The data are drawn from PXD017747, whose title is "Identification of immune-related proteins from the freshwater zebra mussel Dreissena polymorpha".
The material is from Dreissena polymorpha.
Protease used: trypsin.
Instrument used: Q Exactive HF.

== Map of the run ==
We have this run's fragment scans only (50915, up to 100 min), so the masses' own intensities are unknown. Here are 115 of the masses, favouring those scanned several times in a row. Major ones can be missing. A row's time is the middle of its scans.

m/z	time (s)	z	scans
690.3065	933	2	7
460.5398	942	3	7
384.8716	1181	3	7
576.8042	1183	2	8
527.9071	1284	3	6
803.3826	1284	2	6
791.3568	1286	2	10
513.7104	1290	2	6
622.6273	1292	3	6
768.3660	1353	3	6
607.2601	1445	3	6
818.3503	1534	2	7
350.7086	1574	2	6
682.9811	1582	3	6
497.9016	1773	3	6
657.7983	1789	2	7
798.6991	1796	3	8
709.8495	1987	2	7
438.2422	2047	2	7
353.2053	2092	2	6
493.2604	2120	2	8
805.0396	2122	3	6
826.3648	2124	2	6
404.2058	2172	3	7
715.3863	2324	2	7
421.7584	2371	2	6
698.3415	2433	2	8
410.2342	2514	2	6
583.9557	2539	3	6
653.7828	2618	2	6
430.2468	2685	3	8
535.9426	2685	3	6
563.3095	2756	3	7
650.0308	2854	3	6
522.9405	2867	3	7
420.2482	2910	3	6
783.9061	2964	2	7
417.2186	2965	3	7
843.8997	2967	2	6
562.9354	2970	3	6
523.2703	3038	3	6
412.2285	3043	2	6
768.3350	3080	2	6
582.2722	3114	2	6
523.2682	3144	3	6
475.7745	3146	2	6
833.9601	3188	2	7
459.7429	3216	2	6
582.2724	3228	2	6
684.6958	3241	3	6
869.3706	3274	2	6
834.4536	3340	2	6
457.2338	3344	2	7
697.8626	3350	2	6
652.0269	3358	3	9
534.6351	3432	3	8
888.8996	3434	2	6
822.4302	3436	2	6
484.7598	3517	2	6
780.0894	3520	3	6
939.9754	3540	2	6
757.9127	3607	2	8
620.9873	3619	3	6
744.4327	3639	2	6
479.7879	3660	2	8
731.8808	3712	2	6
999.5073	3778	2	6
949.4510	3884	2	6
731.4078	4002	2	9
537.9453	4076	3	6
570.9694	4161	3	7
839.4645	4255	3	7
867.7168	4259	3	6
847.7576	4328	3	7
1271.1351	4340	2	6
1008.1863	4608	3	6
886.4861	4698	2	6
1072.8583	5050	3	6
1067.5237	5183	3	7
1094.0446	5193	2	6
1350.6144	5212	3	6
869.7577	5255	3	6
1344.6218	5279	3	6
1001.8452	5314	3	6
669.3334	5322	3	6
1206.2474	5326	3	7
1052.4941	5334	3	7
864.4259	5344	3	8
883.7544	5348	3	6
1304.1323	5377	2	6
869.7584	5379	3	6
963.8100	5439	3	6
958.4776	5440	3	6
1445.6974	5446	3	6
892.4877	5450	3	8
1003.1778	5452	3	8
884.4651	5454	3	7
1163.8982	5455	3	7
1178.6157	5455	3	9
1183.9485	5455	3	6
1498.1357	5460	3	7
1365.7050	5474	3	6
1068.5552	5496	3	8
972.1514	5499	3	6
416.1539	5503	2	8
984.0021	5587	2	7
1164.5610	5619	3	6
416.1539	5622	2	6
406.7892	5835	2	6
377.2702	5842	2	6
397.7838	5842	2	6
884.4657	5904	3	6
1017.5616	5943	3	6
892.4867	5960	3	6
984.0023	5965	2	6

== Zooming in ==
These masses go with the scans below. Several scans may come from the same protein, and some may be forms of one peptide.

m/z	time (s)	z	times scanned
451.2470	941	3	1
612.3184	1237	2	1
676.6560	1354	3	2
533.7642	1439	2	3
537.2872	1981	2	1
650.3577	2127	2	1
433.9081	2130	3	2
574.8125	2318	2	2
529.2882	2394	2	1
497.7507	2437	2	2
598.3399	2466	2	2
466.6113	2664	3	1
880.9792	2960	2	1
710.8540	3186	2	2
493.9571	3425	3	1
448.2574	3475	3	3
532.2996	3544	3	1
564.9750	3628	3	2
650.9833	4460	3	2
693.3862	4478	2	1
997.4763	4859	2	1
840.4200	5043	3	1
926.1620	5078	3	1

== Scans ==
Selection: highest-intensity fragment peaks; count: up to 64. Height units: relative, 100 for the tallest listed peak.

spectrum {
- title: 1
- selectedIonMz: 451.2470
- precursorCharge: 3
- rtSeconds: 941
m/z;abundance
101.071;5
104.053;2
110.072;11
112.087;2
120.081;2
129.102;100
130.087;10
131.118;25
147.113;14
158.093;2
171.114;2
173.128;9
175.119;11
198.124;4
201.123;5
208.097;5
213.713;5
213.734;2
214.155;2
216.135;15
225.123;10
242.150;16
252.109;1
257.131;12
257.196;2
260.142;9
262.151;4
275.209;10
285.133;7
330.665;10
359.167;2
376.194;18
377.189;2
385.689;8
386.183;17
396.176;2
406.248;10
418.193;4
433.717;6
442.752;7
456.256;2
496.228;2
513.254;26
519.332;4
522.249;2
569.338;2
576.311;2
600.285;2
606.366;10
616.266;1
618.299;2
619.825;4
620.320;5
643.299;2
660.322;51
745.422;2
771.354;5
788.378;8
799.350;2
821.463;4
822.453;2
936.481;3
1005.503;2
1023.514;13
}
Top hit: ISKSDSQSLMKK (confidence 0.99)
Source protein: Arginine kinase (DPMN_045310, A0A9D4I1A3)
Labelled peaks:
m/z 101.071: Q immonium
m/z 104.053: M immonium
m/z 129.102: y1-H2O
m/z 130.087: y1-NH3
m/z 147.113: y1
m/z 173.128: a2
m/z 201.123: b2
m/z 257.196: y2-H2O
m/z 275.209: y2
m/z 406.248: y3
m/z 519.332: y4
m/z 576.311: y10(2+)
m/z 606.366: y5
m/z 619.825: y11(2+)
m/z 821.463: y7
m/z 936.481: y8
m/z 1005.503: y9-H2O
m/z 1023.514: y9

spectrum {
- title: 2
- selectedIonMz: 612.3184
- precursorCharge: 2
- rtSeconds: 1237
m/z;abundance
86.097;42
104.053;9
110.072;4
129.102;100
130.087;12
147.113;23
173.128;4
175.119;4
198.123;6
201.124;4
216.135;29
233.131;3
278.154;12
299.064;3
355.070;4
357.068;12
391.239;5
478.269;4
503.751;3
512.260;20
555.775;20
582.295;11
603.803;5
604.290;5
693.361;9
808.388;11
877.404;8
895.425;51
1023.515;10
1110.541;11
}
Against scan 1, this peptide measures about 128.10 Da lighter. Shared peaks include that scan's b2 and y1. Shifted by that mass: that scan's y3 to 278.154 (y2 here), y4 to 391.239 (y3 here), y5 to 478.269 (y4 here), y7 to 693.361 (y6 here), y8 to 808.388 (y7 here).
Top hit: ISKSDSQSLMK (confidence 0.99)
Source protein: Arginine kinase (DPMN_045310, A0A9D4I1A3)
Labelled peaks:
m/z 86.097: L/I immonium
m/z 104.053: M immonium
m/z 129.102: y1-H2O
m/z 130.087: y1-NH3
m/z 147.113: y1
m/z 173.128: a2
m/z 198.123: internal SK-H2O
m/z 201.124: b2
m/z 216.135: internal SK
m/z 278.154: y2
m/z 391.239: y3
m/z 478.269: y4
m/z 503.751: y9-NH3(2+)
m/z 512.260: y9(2+)
m/z 555.775: y10(2+)
m/z 603.803: parent-NH3(2+)
m/z 693.361: y6
m/z 808.388: y7
m/z 877.404: y8-H2O
m/z 895.425: y8
m/z 1023.515: y9
m/z 1110.541: y10

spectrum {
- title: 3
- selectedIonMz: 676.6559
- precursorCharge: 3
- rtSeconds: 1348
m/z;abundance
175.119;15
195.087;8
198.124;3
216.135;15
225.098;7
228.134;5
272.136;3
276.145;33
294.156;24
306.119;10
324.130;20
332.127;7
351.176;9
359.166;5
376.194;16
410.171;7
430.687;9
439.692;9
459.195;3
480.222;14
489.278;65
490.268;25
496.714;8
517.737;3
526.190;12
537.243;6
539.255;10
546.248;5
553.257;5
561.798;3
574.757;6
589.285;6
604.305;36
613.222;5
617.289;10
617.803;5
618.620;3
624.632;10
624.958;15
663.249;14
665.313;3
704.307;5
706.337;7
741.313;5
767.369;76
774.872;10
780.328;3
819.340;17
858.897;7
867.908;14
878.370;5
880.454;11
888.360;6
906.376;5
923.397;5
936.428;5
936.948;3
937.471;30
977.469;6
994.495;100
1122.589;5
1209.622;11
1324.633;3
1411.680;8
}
Top hit: GVHGEHSDSKGGIYDISNR (confidence 0.99)
Source protein: Arginine kinase (DPMN_045310, A0A9D4I1A3)
Labelled peaks:
m/z 175.119: y1
m/z 195.087: internal HG
m/z 198.124: internal SK-H2O
m/z 216.135: internal SK
m/z 225.098: internal HS
m/z 228.134: internal GGI
m/z 272.136: y2-NH3
m/z 276.145: b3-H2O
m/z 294.156: b3
m/z 306.119: internal HGE-H2O
m/z 324.130: internal HGE
m/z 351.176: b4
m/z 359.166: y3-NH3
m/z 376.194: y3
m/z 410.171: b8(2+)
m/z 480.222: b5
m/z 489.278: y4
m/z 517.737: b10(2+)
m/z 537.243: b11-H2O(2+)
m/z 546.248: b11(2+)
m/z 561.798: y10(2+)
m/z 574.757: b12(2+)
m/z 604.305: y5
m/z 704.307: b7
m/z 706.337: y13(2+)
m/z 767.369: y6
m/z 774.872: y14(2+)
m/z 819.340: b8
m/z 858.897: y16-H2O(2+)
m/z 867.908: y16(2+)
m/z 878.370: a9
m/z 880.454: y7
m/z 888.360: b9-H2O
m/z 906.376: b9
m/z 936.428: y17(2+)
m/z 937.471: y8
m/z 977.469: y9-NH3
m/z 994.495: y9
m/z 1122.589: y10
m/z 1209.622: y11
m/z 1324.633: y12
m/z 1411.680: y13

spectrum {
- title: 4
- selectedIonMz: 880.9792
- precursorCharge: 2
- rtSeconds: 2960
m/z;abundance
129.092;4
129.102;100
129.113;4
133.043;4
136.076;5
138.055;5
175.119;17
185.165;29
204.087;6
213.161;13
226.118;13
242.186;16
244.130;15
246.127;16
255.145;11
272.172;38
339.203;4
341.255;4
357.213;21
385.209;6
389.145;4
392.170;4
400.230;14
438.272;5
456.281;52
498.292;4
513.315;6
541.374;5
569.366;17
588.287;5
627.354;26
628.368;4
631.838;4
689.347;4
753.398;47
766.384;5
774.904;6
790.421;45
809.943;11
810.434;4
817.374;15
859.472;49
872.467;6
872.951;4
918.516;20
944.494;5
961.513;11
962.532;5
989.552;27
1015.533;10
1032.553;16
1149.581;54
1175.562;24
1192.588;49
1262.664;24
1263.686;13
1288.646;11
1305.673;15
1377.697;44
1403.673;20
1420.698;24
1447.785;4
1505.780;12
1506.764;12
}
Top hit: VLKDIC(+57.02)AK(+43.01)YNLQPR (confidence 0.90)
Source protein: Arginine kinase (DPMN_045310, A0A9D4I1A3)
Labelled peaks:
m/z 129.113: R immonium
m/z 133.043: C(cam) immonium
m/z 136.076: Y immonium
m/z 175.119: y1
m/z 185.165: a2
m/z 213.161: b2
m/z 226.118: internal QP
m/z 242.186: internal LK
m/z 244.130: internal KD
m/z 255.145: y2-NH3
m/z 272.172: y2
m/z 339.203: internal LQP
m/z 341.255: b3
m/z 357.213: internal LKD
m/z 400.230: y3
m/z 438.272: b4-H2O
m/z 456.281: b4
m/z 513.315: y4
m/z 541.374: a5
m/z 569.366: b5
m/z 588.287: y9-NH3(2+)
m/z 627.354: y5
m/z 766.384: y12-NH3(2+)
m/z 774.904: y12(2+)
m/z 790.421: y6
m/z 872.467: parent-NH3(2+)
m/z 944.494: y7-NH3
m/z 961.513: y7
m/z 1015.533: y8-NH3
m/z 1032.553: y8
m/z 1175.562: y9-NH3
m/z 1192.588: y9
m/z 1288.646: y10-NH3
m/z 1305.673: y10
m/z 1403.673: y11-NH3
m/z 1420.698: y11

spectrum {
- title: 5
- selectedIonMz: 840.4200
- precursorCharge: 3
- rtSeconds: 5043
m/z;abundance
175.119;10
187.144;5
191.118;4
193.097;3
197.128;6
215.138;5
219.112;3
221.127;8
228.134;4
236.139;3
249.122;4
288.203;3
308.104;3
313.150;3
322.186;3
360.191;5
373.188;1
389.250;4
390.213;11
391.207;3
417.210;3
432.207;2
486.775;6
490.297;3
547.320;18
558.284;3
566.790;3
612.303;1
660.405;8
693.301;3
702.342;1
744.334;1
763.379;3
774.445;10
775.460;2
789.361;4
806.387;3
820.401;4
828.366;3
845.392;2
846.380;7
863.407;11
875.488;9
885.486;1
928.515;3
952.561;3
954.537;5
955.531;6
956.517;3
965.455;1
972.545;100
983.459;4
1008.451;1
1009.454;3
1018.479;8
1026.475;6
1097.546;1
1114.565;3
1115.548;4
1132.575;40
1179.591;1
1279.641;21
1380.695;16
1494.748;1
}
Top hit: FAK(+43.01)MDGLGYLTFC(+57.02)PTNLGTTLR (confidence 0.90)
Source protein: Arginine kinase (DPMN_045310, A0A9D4I1A3)
Labelled peaks:
m/z 175.119: y1
m/z 187.144: internal LT-CO
m/z 191.118: a2
m/z 197.128: internal LT-H2O
m/z 215.138: internal LT
m/z 219.112: b2
m/z 221.127: internal TF-CO
m/z 228.134: internal NL
m/z 249.122: internal TF
m/z 288.203: y2
m/z 308.104: internal FC(+57.02)
m/z 313.150: internal PTN
m/z 373.188: b3-NH3
m/z 389.250: y3
m/z 390.213: b3
m/z 432.207: b8(2+)
m/z 486.775: y9(2+)
m/z 490.297: y4
m/z 547.320: y5
m/z 558.284: y10-NH3(2+)
m/z 566.790: y10(2+)
m/z 660.405: y6
m/z 693.301: b6
m/z 774.445: y7
m/z 789.361: b7-NH3
m/z 806.387: b7
m/z 820.401: y14-NH3(2+)
m/z 845.392: b8-H2O
m/z 846.380: b8-NH3
m/z 863.407: b8
m/z 875.488: y8
m/z 954.537: y9-H2O
m/z 972.545: y9
m/z 1008.451: b9-H2O
m/z 1026.475: b9
m/z 1114.565: y10-H2O
m/z 1115.548: y10-NH3
m/z 1132.575: y10
m/z 1279.641: y11
m/z 1380.695: y12

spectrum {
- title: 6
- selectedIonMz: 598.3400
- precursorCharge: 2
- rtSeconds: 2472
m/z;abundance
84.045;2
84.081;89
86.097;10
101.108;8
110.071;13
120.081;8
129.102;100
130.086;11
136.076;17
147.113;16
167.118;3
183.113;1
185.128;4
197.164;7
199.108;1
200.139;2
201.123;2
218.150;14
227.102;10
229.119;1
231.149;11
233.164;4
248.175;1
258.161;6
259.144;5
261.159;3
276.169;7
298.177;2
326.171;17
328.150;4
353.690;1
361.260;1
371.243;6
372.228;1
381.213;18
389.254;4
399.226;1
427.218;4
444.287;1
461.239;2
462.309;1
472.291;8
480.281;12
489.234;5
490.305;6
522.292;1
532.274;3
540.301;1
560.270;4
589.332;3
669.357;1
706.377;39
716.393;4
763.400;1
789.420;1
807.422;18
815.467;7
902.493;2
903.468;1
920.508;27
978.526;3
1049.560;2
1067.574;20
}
Top hit: KFLTPEVYAK (confidence 0.99)
Source protein: Arginine kinase (DPMN_045310, A0A9D4I1A3)
Labelled peaks:
m/z 84.045: E-H2O immonium
m/z 84.081: K-NH3 immonium
m/z 86.097: L/I immonium
m/z 101.108: a1
m/z 120.081: F immonium
m/z 129.102: y1-H2O
m/z 130.086: y1-NH3
m/z 136.076: Y immonium
m/z 147.113: y1
m/z 199.108: internal TP
m/z 200.139: y2-H2O
m/z 201.123: y2-NH3
m/z 218.150: y2
m/z 227.102: internal PE
m/z 229.119: internal EV
m/z 233.164: internal FL-CO
m/z 248.175: a2
m/z 258.161: b2-H2O
m/z 259.144: b2-NH3
m/z 261.159: internal FL
m/z 276.169: b2
m/z 326.171: internal PEV
m/z 328.150: internal TPE
m/z 353.690: y6(2+)
m/z 361.260: a3
m/z 371.243: b3-H2O
m/z 372.228: b3-NH3
m/z 381.213: y3
m/z 389.254: b3
m/z 399.226: b7-H2O(2+)
m/z 427.218: internal TPEV
m/z 462.309: a4
m/z 472.291: b4-H2O
m/z 480.281: y4
m/z 489.234: internal PEVY
m/z 490.305: b4
m/z 560.270: internal PEVYA
m/z 589.332: parent-H2O(2+)
m/z 706.377: y6
m/z 716.393: b6
m/z 789.420: y7-H2O
m/z 807.422: y7
m/z 815.467: b7
m/z 902.493: y8-H2O
m/z 920.508: y8
m/z 978.526: b8
m/z 1049.560: b9
m/z 1067.574: y9

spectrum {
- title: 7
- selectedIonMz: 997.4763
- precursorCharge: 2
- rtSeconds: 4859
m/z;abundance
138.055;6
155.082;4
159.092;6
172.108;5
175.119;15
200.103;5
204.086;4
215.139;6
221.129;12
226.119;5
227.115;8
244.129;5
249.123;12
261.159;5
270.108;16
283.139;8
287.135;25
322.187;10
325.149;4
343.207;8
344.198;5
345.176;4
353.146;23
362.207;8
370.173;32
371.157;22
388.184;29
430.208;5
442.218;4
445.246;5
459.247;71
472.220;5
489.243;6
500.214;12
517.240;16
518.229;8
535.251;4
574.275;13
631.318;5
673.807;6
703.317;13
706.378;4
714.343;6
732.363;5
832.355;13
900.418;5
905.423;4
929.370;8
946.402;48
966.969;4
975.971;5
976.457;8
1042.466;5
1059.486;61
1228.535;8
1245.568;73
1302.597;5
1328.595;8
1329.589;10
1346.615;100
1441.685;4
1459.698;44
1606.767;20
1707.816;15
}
Top hit: DK(+43.01)TFLTWLNEEDHFR (confidence 0.80) or (+43.01)-DKTFLTWLNEEDHFR (confidence 0.10)
The fragments leave the site open.
Source protein: Arginine kinase (DPMN_045310, A0A9D4I1A3)
Labelled peaks (best match):
m/z 159.092: W immonium
m/z 175.119: y1
m/z 215.139: internal LT
m/z 221.129: internal TF-CO
m/z 249.123: internal TF
m/z 261.159: internal FL
m/z 270.108: b2-NH3
m/z 287.135: b2
m/z 322.187: y2
m/z 344.198: internal TFL-H2O
m/z 362.207: internal TFL
m/z 370.173: b3-H2O
m/z 371.157: b3-NH3
m/z 388.184: b3
m/z 442.218: y3-NH3
m/z 459.247: y3
m/z 517.240: b4-H2O
m/z 518.229: b4-NH3
m/z 535.251: b4
m/z 574.275: y4
m/z 673.807: y10(2+)
m/z 703.317: y5
m/z 732.363: b6-NH3
m/z 832.355: y6
m/z 929.370: y7-NH3
m/z 946.402: y7
m/z 1042.466: y8-NH3
m/z 1059.486: y8
m/z 1228.535: y9-NH3
m/z 1245.568: y9
m/z 1328.595: y10-H2O
m/z 1329.589: y10-NH3
m/z 1346.615: y10
m/z 1441.685: y11-H2O
m/z 1459.698: y11
m/z 1606.767: y12
m/z 1707.816: y13

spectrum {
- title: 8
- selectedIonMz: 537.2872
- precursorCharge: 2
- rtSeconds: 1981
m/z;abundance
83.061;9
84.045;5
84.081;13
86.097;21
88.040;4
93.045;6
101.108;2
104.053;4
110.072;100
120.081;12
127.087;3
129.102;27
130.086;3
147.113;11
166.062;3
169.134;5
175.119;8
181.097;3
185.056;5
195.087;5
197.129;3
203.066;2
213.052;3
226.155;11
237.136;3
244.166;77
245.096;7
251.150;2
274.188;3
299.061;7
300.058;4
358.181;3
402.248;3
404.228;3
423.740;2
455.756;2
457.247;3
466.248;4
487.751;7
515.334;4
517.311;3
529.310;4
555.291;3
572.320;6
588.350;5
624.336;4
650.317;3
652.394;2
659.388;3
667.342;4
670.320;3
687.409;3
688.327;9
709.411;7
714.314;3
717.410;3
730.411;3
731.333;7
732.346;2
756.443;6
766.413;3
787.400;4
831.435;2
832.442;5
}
Top hit: VPM(+15.99)LSK(+43.01)DPK (confidence 0.85) or another sequence or form (confidence 0.15)
Source protein: Arginine kinase (DPMN_045310, A0A9D4I1A3)
Labelled peaks:
m/z 84.081: K-NH3 immonium
m/z 86.097: L/I immonium
m/z 88.040: D immonium
m/z 101.108: K immonium
m/z 104.053: M immonium
m/z 129.102: y1-H2O
m/z 130.086: y1-NH3
m/z 147.113: y1
m/z 169.134: a2
m/z 197.129: b2
m/z 226.155: y2-H2O
m/z 244.166: y2
m/z 358.181: internal PM(+15.99)L
m/z 455.756: y8-CH4SO(2+)
m/z 457.247: b4
m/z 487.751: y8(2+)
m/z 730.411: y6
m/z 766.413: b7-CH4SO

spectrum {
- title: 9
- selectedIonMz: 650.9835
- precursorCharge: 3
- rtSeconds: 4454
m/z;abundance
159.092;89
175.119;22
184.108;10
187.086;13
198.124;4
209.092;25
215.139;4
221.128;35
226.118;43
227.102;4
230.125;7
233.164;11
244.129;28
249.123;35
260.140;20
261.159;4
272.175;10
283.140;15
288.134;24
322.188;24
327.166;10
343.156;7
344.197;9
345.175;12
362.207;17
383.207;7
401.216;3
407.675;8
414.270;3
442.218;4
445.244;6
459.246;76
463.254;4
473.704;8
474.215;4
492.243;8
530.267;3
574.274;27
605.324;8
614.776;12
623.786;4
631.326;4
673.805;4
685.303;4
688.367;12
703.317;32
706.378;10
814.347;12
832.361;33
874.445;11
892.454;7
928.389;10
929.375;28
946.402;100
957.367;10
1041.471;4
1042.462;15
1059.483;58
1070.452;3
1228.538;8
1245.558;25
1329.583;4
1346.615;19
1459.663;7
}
Top hit: DKTFLTWLNEEDHFR (confidence 0.99)
Source protein: Arginine kinase (DPMN_045310, A0A9D4I1A3)
Labelled peaks:
m/z 159.092: W immonium
m/z 175.119: y1
m/z 215.139: internal LT
m/z 221.128: internal TF-CO
m/z 226.118: b2-H2O
m/z 227.102: b2-NH3
m/z 230.125: y3(2+)
m/z 233.164: internal FL-CO
m/z 244.129: b2
m/z 249.123: internal TF
m/z 260.140: internal TW-CO
m/z 261.159: internal FL
m/z 288.134: internal TW
m/z 322.188: y2
m/z 327.166: b3-H2O
m/z 343.156: y5-H2O(2+)
m/z 344.197: internal TFL-H2O
m/z 345.175: b3
m/z 362.207: internal TFL
m/z 383.207: internal LTW-H2O
m/z 401.216: internal LTW
m/z 407.675: y6-H2O(2+)
m/z 442.218: y3-NH3
m/z 459.246: y3
m/z 463.254: internal TFLT
m/z 473.704: y7(2+)
m/z 492.243: b4
m/z 574.274: y4
m/z 605.324: b5
m/z 614.776: y9-NH3(2+)
m/z 673.805: y10(2+)
m/z 685.303: y5-H2O
m/z 688.367: b6-H2O
m/z 703.317: y5
m/z 706.378: b6
m/z 814.347: y6-H2O
m/z 832.361: y6
m/z 874.445: b7-H2O
m/z 892.454: b7
m/z 928.389: y7-H2O
m/z 929.375: y7-NH3
m/z 946.402: y7
m/z 1041.471: y8-H2O
m/z 1042.462: y8-NH3
m/z 1059.483: y8
m/z 1228.538: y9-NH3
m/z 1245.558: y9
m/z 1329.583: y10-NH3
m/z 1346.615: y10

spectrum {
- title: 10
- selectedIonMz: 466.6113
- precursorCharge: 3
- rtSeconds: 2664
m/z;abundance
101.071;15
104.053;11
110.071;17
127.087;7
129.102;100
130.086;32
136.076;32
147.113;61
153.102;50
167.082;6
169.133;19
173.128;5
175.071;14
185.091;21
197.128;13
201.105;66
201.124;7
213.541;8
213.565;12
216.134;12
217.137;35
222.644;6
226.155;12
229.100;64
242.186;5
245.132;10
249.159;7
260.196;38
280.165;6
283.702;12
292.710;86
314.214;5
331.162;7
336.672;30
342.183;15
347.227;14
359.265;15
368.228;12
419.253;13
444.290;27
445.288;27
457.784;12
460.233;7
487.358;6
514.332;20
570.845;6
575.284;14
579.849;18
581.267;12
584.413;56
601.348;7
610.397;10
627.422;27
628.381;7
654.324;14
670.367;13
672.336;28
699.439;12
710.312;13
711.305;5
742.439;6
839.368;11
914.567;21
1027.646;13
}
Top hit: no confident match

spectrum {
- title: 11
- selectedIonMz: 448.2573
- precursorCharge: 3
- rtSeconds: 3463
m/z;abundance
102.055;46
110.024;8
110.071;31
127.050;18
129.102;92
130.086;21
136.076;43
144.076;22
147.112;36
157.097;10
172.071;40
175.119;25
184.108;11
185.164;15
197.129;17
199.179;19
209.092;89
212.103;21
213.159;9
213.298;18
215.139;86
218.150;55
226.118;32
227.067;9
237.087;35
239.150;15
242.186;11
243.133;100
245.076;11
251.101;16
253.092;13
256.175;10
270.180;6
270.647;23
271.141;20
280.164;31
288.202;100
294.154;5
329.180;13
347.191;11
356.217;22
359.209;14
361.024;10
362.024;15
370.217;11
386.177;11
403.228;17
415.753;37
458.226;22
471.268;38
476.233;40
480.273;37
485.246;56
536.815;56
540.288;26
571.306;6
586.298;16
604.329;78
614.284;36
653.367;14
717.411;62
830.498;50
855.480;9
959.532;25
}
Top hit: NGVLEIIKEEAK (confidence 0.99)
Source protein: Arginine kinase (DPMN_045310, A0A9D4I1A3)
Labelled peaks:
m/z 102.055: E immonium
m/z 129.102: y1-H2O
m/z 130.086: y1-NH3
m/z 144.076: a2
m/z 147.112: y1
m/z 172.071: b2
m/z 218.150: y2
m/z 270.180: internal GVL
m/z 271.141: b3
m/z 294.154: y5-NH3(2+)
m/z 329.180: y3-H2O
m/z 347.191: y3
m/z 356.217: internal LEI
m/z 359.209: y6(2+)
m/z 415.753: y7(2+)
m/z 458.226: y4-H2O
m/z 471.268: y8-H2O(2+)
m/z 476.233: y4
m/z 480.273: y8(2+)
m/z 536.815: y9(2+)
m/z 604.329: y5
m/z 717.411: y6
m/z 830.498: y7
m/z 959.532: y8

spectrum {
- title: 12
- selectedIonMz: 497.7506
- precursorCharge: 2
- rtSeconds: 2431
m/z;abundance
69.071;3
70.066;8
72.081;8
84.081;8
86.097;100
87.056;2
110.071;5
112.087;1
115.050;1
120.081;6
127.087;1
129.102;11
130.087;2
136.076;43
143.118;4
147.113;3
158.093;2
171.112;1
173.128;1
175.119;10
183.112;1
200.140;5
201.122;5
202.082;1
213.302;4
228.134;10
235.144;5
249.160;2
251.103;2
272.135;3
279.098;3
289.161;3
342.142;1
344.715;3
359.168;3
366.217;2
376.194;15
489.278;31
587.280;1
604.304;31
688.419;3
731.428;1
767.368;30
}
Against scan 3, this peptide measures about 1033.46 Da lighter. The peaks in common include that scan's y1, y3, y4, y5 and y6.
Top hit: GGIYDISNR (confidence 0.99)
Source protein: Arginine kinase (DPMN_045310, A0A9D4I1A3)
Labelled peaks:
m/z 86.097: L/I immonium
m/z 87.056: a2
m/z 112.087: R-NH3 immonium
m/z 115.050: b2
m/z 136.076: Y immonium
m/z 143.118: internal GI-CO
m/z 158.093: y1-NH3
m/z 171.112: internal GI
m/z 173.128: internal IS-CO
m/z 175.119: y1
m/z 183.112: internal IS-H2O
m/z 200.140: a3
m/z 201.122: internal IS
m/z 202.082: internal SN
m/z 228.134: b3
m/z 251.103: internal YD-CO
m/z 272.135: y2-NH3
m/z 279.098: internal YD
m/z 289.161: y2
m/z 359.168: y3-NH3
m/z 376.194: y3
m/z 489.278: y4
m/z 587.280: y5-NH3
m/z 604.304: y5
m/z 767.368: y6

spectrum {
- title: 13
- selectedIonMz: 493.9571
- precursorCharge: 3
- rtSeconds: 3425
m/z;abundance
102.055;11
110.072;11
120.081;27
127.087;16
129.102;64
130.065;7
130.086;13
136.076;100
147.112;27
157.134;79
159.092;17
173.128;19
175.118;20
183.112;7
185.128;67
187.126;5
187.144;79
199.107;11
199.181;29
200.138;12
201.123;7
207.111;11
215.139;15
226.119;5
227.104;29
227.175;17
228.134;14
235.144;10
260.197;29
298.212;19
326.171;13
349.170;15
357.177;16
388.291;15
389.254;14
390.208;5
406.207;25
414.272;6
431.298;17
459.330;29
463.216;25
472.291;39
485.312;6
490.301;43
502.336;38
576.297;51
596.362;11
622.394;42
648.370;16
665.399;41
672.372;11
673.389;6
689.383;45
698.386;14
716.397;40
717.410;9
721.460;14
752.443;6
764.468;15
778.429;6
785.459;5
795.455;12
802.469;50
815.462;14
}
Relative to scan 6, the neutral mass is about 284.18 Da heavier. The peaks in common include that scan's b3, b4, b6, b7 and y1. Moved by the same mass: that scan's y2 to 502.336 (y4 here), y3 to 665.399 (y5 here), y4 to 764.468 (y6 here).
Top hit: KFLTPEVYAK(+43.01)LK (confidence 0.90)
Source protein: Arginine kinase (DPMN_045310, A0A9D4I1A3)
Labelled peaks:
m/z 102.055: E immonium
m/z 120.081: F immonium
m/z 129.102: y1-H2O
m/z 130.086: y1-NH3
m/z 136.076: Y immonium
m/z 147.112: y1
m/z 260.197: y2
m/z 326.171: internal PEV
m/z 389.254: b3
m/z 406.207: internal YAK(+43.01)
m/z 414.272: y3-NH3
m/z 431.298: y3
m/z 463.216: internal EVYA
m/z 472.291: b4-H2O
m/z 485.312: y4-NH3
m/z 490.301: b4
m/z 502.336: y4
m/z 648.370: y5-NH3
m/z 665.399: y5
m/z 698.386: b6-H2O
m/z 716.397: b6
m/z 764.468: y6
m/z 815.462: b7

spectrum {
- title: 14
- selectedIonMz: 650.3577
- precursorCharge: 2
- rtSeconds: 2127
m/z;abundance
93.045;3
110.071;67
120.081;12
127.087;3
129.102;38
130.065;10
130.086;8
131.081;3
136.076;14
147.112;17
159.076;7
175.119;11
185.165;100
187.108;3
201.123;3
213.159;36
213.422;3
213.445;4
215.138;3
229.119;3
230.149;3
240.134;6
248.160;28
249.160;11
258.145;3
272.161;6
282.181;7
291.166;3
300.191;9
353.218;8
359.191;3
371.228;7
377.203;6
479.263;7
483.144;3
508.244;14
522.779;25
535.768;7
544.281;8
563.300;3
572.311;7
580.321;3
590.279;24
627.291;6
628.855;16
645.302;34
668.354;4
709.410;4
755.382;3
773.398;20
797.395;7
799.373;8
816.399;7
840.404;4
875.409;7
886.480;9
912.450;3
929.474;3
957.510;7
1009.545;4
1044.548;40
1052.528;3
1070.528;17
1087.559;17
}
Top hit: LVSAIK(+43.01)HMETK (confidence 0.85) or another sequence or form (confidence 0.15)
Source protein: Arginine kinase (DPMN_045310, A0A9D4I1A3)
Labelled peaks:
m/z 110.071: H immonium
m/z 129.102: y1-H2O
m/z 130.086: y1-NH3
m/z 131.081: internal SA-CO
m/z 147.112: y1
m/z 159.076: internal SA
m/z 185.165: a2
m/z 187.108: internal VS
m/z 213.159: b2
m/z 230.149: y2-H2O
m/z 240.134: internal VSA-H2O
m/z 248.160: y2
m/z 258.145: internal VSA
m/z 272.161: internal SAI
m/z 282.181: b3-H2O
m/z 300.191: b3
m/z 353.218: b4-H2O
m/z 359.191: y3-H2O
m/z 371.228: b4
m/z 377.203: y3
m/z 508.244: y4
m/z 535.768: y9-NH3(2+)
m/z 544.281: y9(2+)
m/z 627.291: y5-H2O
m/z 645.302: y5
m/z 799.373: y6-NH3
m/z 816.399: y6
m/z 912.450: y7-NH3
m/z 929.474: y7
m/z 1070.528: y9-NH3
m/z 1087.559: y9

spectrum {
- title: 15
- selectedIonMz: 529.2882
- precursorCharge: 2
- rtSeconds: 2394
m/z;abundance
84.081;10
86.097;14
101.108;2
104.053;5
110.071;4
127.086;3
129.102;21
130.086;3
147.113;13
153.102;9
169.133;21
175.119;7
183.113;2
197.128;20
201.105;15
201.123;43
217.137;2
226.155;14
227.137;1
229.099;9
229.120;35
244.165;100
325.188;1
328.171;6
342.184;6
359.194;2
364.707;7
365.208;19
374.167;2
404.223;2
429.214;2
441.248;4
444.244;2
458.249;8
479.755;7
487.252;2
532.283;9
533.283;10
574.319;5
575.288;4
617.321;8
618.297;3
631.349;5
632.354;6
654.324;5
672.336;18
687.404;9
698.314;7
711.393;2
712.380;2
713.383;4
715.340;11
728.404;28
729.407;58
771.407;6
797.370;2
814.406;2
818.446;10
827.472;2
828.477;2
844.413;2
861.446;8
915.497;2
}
Compared with scan 8, the neutral mass is about 16.00 Da lighter. Recurring here: scan 8's b2, y1 and y2. Shifted by that mass, divided by the ion's charge: scan 8's b4 to 441.248, y8(2+) to 479.755.
Top hit: VPMLSK(+43.01)DPK (confidence 0.55) or (+43.01)-VPMLSKDPK (confidence 0.10) or another sequence or form (confidence 0.35)
The fragments leave the site open.
Source protein: Arginine kinase (DPMN_045310, A0A9D4I1A3), if the peptide is right
Labelled peaks (best match):
m/z 84.081: K-NH3 immonium
m/z 86.097: L/I immonium
m/z 101.108: K immonium
m/z 104.053: M immonium
m/z 129.102: y1-H2O
m/z 130.086: y1-NH3
m/z 147.113: y1
m/z 169.133: a2
m/z 197.128: b2
m/z 226.155: y2-H2O
m/z 227.137: y2-NH3
m/z 244.165: y2
m/z 328.171: b3
m/z 342.184: internal PML
m/z 359.194: y3
m/z 374.167: internal SK(+43.01)D
m/z 429.214: internal PMLS
m/z 441.248: b4
m/z 479.755: y8(2+)
m/z 487.252: internal LSK(+43.01)D
m/z 617.321: y5
m/z 713.383: y6-NH3
m/z 715.340: internal PMLSK(+43.01)D
m/z 814.406: b7
m/z 844.413: y7-NH3
m/z 861.446: y7

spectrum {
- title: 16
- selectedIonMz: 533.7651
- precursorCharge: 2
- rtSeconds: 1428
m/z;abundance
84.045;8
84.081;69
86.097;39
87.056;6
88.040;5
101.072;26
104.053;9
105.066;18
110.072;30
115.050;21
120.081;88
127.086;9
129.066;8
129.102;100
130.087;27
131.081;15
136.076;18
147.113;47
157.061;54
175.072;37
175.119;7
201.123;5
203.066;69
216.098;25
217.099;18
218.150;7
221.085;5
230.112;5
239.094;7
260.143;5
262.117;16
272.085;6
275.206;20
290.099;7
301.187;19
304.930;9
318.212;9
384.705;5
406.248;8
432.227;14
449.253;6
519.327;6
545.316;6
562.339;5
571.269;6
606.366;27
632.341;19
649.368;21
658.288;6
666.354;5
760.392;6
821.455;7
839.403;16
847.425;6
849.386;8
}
Top hit: SDSQSLMK(+43.01)K (confidence 0.90)
Source protein: Arginine kinase (DPMN_045310, A0A9D4I1A3)
Labelled peaks:
m/z 84.045: Q-NH3 immonium
m/z 84.081: K-NH3 immonium
m/z 86.097: L/I immonium
m/z 88.040: D immonium
m/z 101.072: Q immonium
m/z 104.053: M immonium
m/z 129.102: y1-H2O
m/z 130.087: y1-NH3
m/z 147.113: y1
m/z 175.072: a2
m/z 203.066: b2
m/z 272.085: b3-H2O
m/z 290.099: b3
m/z 301.187: y2-NH3
m/z 318.212: y2
m/z 432.227: y3-NH3
m/z 449.253: y3
m/z 545.316: y4-NH3
m/z 562.339: y4
m/z 632.341: y5-NH3
m/z 649.368: y5
m/z 760.392: y6-NH3
m/z 847.425: y7-NH3

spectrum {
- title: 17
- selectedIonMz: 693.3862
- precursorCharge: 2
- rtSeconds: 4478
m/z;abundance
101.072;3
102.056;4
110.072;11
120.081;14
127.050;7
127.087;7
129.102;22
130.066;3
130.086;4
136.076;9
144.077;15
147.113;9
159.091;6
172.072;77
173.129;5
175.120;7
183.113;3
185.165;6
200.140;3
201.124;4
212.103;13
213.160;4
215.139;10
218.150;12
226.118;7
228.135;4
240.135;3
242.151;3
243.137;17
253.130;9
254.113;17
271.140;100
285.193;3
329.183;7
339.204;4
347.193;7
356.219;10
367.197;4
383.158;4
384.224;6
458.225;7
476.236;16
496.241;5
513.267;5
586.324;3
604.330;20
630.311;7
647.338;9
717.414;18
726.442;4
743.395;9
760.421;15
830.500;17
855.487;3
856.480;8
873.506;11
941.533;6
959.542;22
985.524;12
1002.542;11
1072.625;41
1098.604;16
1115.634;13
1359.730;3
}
Relative to scan 11, the neutral mass is about 43.01 Da heavier. Shared peaks include scan 11's b2, b3, y1, y2, y3 and y4. Moved by the same mass: that scan's y5 to 647.338, y6 to 760.421, y7 to 873.506, y8 to 1002.542.
Top hit: NGVLEIIK(+43.01)EEAK (confidence 0.90)
Source protein: Arginine kinase (DPMN_045310, A0A9D4I1A3)
Labelled peaks:
m/z 102.056: E immonium
m/z 129.102: y1-H2O
m/z 130.086: y1-NH3
m/z 144.077: a2
m/z 147.113: y1
m/z 172.072: b2
m/z 185.165: internal VL-CO
m/z 200.140: y2-H2O
m/z 201.124: y2-NH3
m/z 213.160: internal VL
m/z 218.150: y2
m/z 253.130: b3-H2O
m/z 254.113: b3-NH3
m/z 271.140: b3
m/z 285.193: internal IK(+43.01)
m/z 329.183: y3-H2O
m/z 347.193: y3
m/z 356.219: internal LEI
m/z 367.197: b4-NH3
m/z 384.224: b4
m/z 458.225: y4-H2O
m/z 476.236: y4
m/z 496.241: b5-NH3
m/z 513.267: b5
m/z 630.311: y5-NH3
m/z 647.338: y5
m/z 743.395: y6-NH3
m/z 760.421: y6
m/z 855.487: y7-H2O
m/z 856.480: y7-NH3
m/z 873.506: y7
m/z 985.524: y8-NH3
m/z 1002.542: y8
m/z 1098.604: y9-NH3
m/z 1115.634: y9

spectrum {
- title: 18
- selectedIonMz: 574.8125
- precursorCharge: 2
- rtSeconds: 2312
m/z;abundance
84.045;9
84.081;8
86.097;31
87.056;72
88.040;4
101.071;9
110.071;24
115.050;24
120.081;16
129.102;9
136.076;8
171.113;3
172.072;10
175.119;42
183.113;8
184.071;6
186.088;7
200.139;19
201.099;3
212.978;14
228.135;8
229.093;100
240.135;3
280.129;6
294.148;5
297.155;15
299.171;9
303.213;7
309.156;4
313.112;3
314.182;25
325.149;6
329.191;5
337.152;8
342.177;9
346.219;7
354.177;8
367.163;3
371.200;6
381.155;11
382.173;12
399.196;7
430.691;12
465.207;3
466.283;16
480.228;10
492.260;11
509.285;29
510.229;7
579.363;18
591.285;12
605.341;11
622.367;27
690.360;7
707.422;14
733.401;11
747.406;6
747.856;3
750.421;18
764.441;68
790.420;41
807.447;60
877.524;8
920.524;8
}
Top hit: GGNLGQIYK(+43.01)R (confidence 0.90)
Source protein: Arginine kinase (DPMN_045310, A0A9D4I1A3)
Labelled peaks:
m/z 84.045: Q-NH3 immonium
m/z 86.097: L/I immonium
m/z 87.056: a2
m/z 101.071: Q immonium
m/z 115.050: b2
m/z 136.076: Y immonium
m/z 171.113: internal LG
m/z 172.072: internal GN
m/z 175.119: y1
m/z 186.088: internal GQ
m/z 200.139: internal NL-CO
m/z 201.099: a3
m/z 228.135: internal NL
m/z 229.093: b3
m/z 299.171: internal LGQ
m/z 314.182: a4
m/z 325.149: b4-NH3
m/z 329.191: y2-NH3
m/z 342.177: b4
m/z 346.219: y2
m/z 382.173: b5-NH3
m/z 399.196: b5
m/z 492.260: y3-NH3
m/z 509.285: y3
m/z 510.229: b6-NH3
m/z 605.341: y4-NH3
m/z 622.367: y4
m/z 733.401: y5-NH3
m/z 750.421: y5
m/z 790.420: y6-NH3
m/z 807.447: y6
m/z 920.524: y7

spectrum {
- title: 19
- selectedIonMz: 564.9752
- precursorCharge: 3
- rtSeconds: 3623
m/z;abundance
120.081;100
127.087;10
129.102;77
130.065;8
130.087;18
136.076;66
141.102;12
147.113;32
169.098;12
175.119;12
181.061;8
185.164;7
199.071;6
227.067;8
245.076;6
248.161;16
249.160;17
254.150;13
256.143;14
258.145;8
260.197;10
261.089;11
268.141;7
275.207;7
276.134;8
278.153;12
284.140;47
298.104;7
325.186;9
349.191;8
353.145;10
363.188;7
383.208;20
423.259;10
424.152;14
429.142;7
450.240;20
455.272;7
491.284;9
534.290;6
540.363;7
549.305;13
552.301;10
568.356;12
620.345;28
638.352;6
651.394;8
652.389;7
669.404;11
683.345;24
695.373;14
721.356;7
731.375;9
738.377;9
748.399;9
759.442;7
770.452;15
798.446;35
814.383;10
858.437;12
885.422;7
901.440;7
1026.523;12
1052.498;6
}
Top hit: QRLGLTEFQAVTAMK (confidence 0.99)
Source protein: Arginine kinase (DPMN_045310, A0A9D4I1A3)
Labelled peaks:
m/z 120.081: F immonium
m/z 129.102: y1-H2O
m/z 130.087: y1-NH3
m/z 147.113: y1
m/z 268.141: b2-NH3
m/z 278.153: y2
m/z 349.191: y3
m/z 450.240: y4
m/z 455.272: b4
m/z 540.363: a5
m/z 549.305: y5
m/z 568.356: b5
m/z 620.345: y6
m/z 651.394: b6-H2O
m/z 669.404: b6
m/z 731.375: y7-NH3
m/z 748.399: y7
m/z 770.452: a7
m/z 798.446: b7

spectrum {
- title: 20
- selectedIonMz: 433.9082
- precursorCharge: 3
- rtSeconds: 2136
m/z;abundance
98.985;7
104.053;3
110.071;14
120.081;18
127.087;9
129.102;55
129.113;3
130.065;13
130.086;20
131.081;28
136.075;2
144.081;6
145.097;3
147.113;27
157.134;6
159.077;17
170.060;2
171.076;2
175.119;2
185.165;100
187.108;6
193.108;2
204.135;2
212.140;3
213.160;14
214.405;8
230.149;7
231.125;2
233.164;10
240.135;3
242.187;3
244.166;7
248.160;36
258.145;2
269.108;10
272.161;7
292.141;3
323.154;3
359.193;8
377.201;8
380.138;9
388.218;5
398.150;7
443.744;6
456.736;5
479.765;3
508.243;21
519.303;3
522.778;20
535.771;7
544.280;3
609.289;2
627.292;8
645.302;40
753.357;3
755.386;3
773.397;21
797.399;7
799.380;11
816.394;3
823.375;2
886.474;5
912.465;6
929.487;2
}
The same neutral mass and time as scan 14, whose b2, y2, y3, y4, y5, y6, y7 and y9(2+) recur. So it is probably the same peptide, though this scan can't settle it alone.
Top hit: no peptide assigned

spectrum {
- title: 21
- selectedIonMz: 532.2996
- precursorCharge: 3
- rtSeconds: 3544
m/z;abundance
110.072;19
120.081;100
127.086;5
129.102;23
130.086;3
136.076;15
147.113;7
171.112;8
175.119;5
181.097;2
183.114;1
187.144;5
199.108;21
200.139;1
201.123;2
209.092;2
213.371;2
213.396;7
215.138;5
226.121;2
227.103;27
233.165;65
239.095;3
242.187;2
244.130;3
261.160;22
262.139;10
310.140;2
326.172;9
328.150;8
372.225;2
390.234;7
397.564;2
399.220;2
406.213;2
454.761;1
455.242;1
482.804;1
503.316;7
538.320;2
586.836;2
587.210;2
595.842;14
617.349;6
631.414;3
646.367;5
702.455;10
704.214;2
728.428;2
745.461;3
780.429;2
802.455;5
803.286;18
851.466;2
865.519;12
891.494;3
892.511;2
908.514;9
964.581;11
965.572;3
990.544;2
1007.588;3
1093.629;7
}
Top hit: none found

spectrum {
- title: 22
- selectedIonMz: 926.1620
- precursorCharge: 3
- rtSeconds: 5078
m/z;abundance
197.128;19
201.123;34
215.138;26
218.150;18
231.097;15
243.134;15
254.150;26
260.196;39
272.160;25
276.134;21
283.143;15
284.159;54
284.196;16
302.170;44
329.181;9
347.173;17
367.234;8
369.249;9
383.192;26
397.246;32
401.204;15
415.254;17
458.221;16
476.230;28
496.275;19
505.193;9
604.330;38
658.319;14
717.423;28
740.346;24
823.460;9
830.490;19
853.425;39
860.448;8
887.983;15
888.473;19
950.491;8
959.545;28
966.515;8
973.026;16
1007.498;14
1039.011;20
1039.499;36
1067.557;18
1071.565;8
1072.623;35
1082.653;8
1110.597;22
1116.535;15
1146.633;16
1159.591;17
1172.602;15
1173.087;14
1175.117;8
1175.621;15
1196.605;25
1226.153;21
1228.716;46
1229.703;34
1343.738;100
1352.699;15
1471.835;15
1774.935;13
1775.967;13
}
Relative to scan 11, this peptide measures about 1433.71 Da heavier. The peaks in common include that scan's y2, y4, y5, y6, y7 and y8.
Top hit: LGLTEFQAVTAM(+15.99)K(+27.99)NGVLEIIKEEAK (confidence 0.70) or LGLTEFQAVT(+27.99)AM(+15.99)KNGVLEIIKEEAK (confidence 0.20) or another sequence or form (confidence 0.10)
The fragments leave the site open.
Source protein: Arginine kinase (DPMN_045310, A0A9D4I1A3)
Labelled peaks (best match):
m/z 201.123: y2-NH3
m/z 218.150: y2
m/z 254.150: internal GLT-H2O
m/z 272.160: internal GLT
m/z 284.196: b3
m/z 329.181: y3-H2O
m/z 347.173: internal FQA
m/z 367.234: b4-H2O
m/z 401.204: internal GLTE
m/z 458.221: y4-H2O
m/z 476.230: y4
m/z 496.275: b5-H2O
m/z 604.330: y5
m/z 717.423: y6
m/z 823.460: y14(2+)
m/z 830.490: y7
m/z 860.448: b8
m/z 888.473: y24(3+)
m/z 950.491: y17-NH3(2+)
m/z 959.545: y8
m/z 1072.623: y9
m/z 1196.605: y21(2+)
m/z 1228.716: y11

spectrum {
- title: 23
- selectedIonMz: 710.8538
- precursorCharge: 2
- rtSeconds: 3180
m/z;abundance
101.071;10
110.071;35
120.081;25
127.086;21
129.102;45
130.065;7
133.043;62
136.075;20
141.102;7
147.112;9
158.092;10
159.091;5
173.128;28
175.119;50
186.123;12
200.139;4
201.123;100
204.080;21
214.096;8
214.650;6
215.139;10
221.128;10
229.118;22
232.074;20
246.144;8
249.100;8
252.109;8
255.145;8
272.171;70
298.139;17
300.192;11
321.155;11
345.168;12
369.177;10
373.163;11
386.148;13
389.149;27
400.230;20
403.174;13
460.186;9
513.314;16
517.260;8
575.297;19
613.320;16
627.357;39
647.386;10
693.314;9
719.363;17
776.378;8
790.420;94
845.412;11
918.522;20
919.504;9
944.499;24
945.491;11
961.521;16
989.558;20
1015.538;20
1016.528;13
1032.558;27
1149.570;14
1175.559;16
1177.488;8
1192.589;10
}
Relative to scan 4, the neutral mass is about 340.25 Da lighter. Shared peaks include that scan's y2, y3, y4, y5, y6, y7, y8 and y9. Moved by the same mass: that scan's b5 to 229.118 (b2 here).
Top hit: DIC(+57.02)AK(+43.01)YNLQPR (confidence 0.90)
Source protein: Arginine kinase (DPMN_045310, A0A9D4I1A3)
Labelled peaks:
m/z 101.071: Q immonium
m/z 133.043: C(cam) immonium
m/z 136.075: Y immonium
m/z 158.092: y1-NH3
m/z 175.119: y1
m/z 201.123: a2
m/z 204.080: internal C(+57.02)A-CO
m/z 229.118: b2
m/z 232.074: internal C(+57.02)A
m/z 255.145: y2-NH3
m/z 272.171: y2
m/z 389.149: b3
m/z 400.230: y3
m/z 403.174: internal C(+57.02)AK(+43.01)
m/z 460.186: b4
m/z 513.314: y4
m/z 627.357: y5
m/z 790.420: y6
m/z 944.499: y7-NH3
m/z 961.521: y7
m/z 1015.538: y8-NH3
m/z 1032.558: y8
m/z 1175.559: y9-NH3
m/z 1192.589: y9

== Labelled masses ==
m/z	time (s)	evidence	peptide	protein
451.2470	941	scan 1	ISKSDSQSLMKK	Arginine kinase (A0A9D4I1A3)
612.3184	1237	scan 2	ISKSDSQSLMK	Arginine kinase (A0A9D4I1A3)
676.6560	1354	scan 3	GVHGEHSDSKGGIYDISNR	Arginine kinase (A0A9D4I1A3)
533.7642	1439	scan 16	SDSQSLMK(+43.01)K	Arginine kinase (A0A9D4I1A3)
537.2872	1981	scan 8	VPM(+15.99)LSK(+43.01)DPK	Arginine kinase (A0A9D4I1A3)
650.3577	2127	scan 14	LVSAIK(+43.01)HMETK	Arginine kinase (A0A9D4I1A3)
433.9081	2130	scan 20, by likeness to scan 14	LVSAIK(+43.01)HMETK	Arginine kinase (A0A9D4I1A3)
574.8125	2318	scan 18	GGNLGQIYK(+43.01)R	Arginine kinase (A0A9D4I1A3)
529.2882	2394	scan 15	VPMLSK(+43.01)DPK (uncertain)	Arginine kinase (A0A9D4I1A3), if the peptide is right
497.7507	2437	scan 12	GGIYDISNR	Arginine kinase (A0A9D4I1A3)
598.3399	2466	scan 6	KFLTPEVYAK	Arginine kinase (A0A9D4I1A3)
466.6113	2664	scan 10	unlabelled	-
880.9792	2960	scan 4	VLKDIC(+57.02)AK(+43.01)YNLQPR	Arginine kinase (A0A9D4I1A3)
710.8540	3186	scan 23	DIC(+57.02)AK(+43.01)YNLQPR	Arginine kinase (A0A9D4I1A3)
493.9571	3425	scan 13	KFLTPEVYAK(+43.01)LK	Arginine kinase (A0A9D4I1A3)
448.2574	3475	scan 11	NGVLEIIKEEAK	Arginine kinase (A0A9D4I1A3)
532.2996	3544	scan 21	unlabelled	-
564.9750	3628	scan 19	QRLGLTEFQAVTAMK	Arginine kinase (A0A9D4I1A3)
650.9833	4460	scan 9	DKTFLTWLNEEDHFR	Arginine kinase (A0A9D4I1A3)
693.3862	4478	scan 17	NGVLEIIK(+43.01)EEAK	Arginine kinase (A0A9D4I1A3)
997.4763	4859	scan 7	DK(+43.01)TFLTWLNEEDHFR (site uncertain)	Arginine kinase (A0A9D4I1A3)
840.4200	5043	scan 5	FAK(+43.01)MDGLGYLTFC(+57.02)PTNLGTTLR	Arginine kinase (A0A9D4I1A3)
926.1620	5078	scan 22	LGLTEFQAVTAM(+15.99)K(+27.99)NGVLEIIKEEAK (site uncertain)	Arginine kinase (A0A9D4I1A3)

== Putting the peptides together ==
- Scans 1, 2, 3, 4, 5, 6, 7, 8, 9, 11, 12, 13, 14, 16, 17, 18, 19, 22 and 23: 17 peptides of Arginine kinase (DPMN_045310, A0A9D4I1A3). These scans cover residues 268-282, 289-309, 312-333, 340-408 and 423-445 of its 765 residues. Scan 15 may belong here too.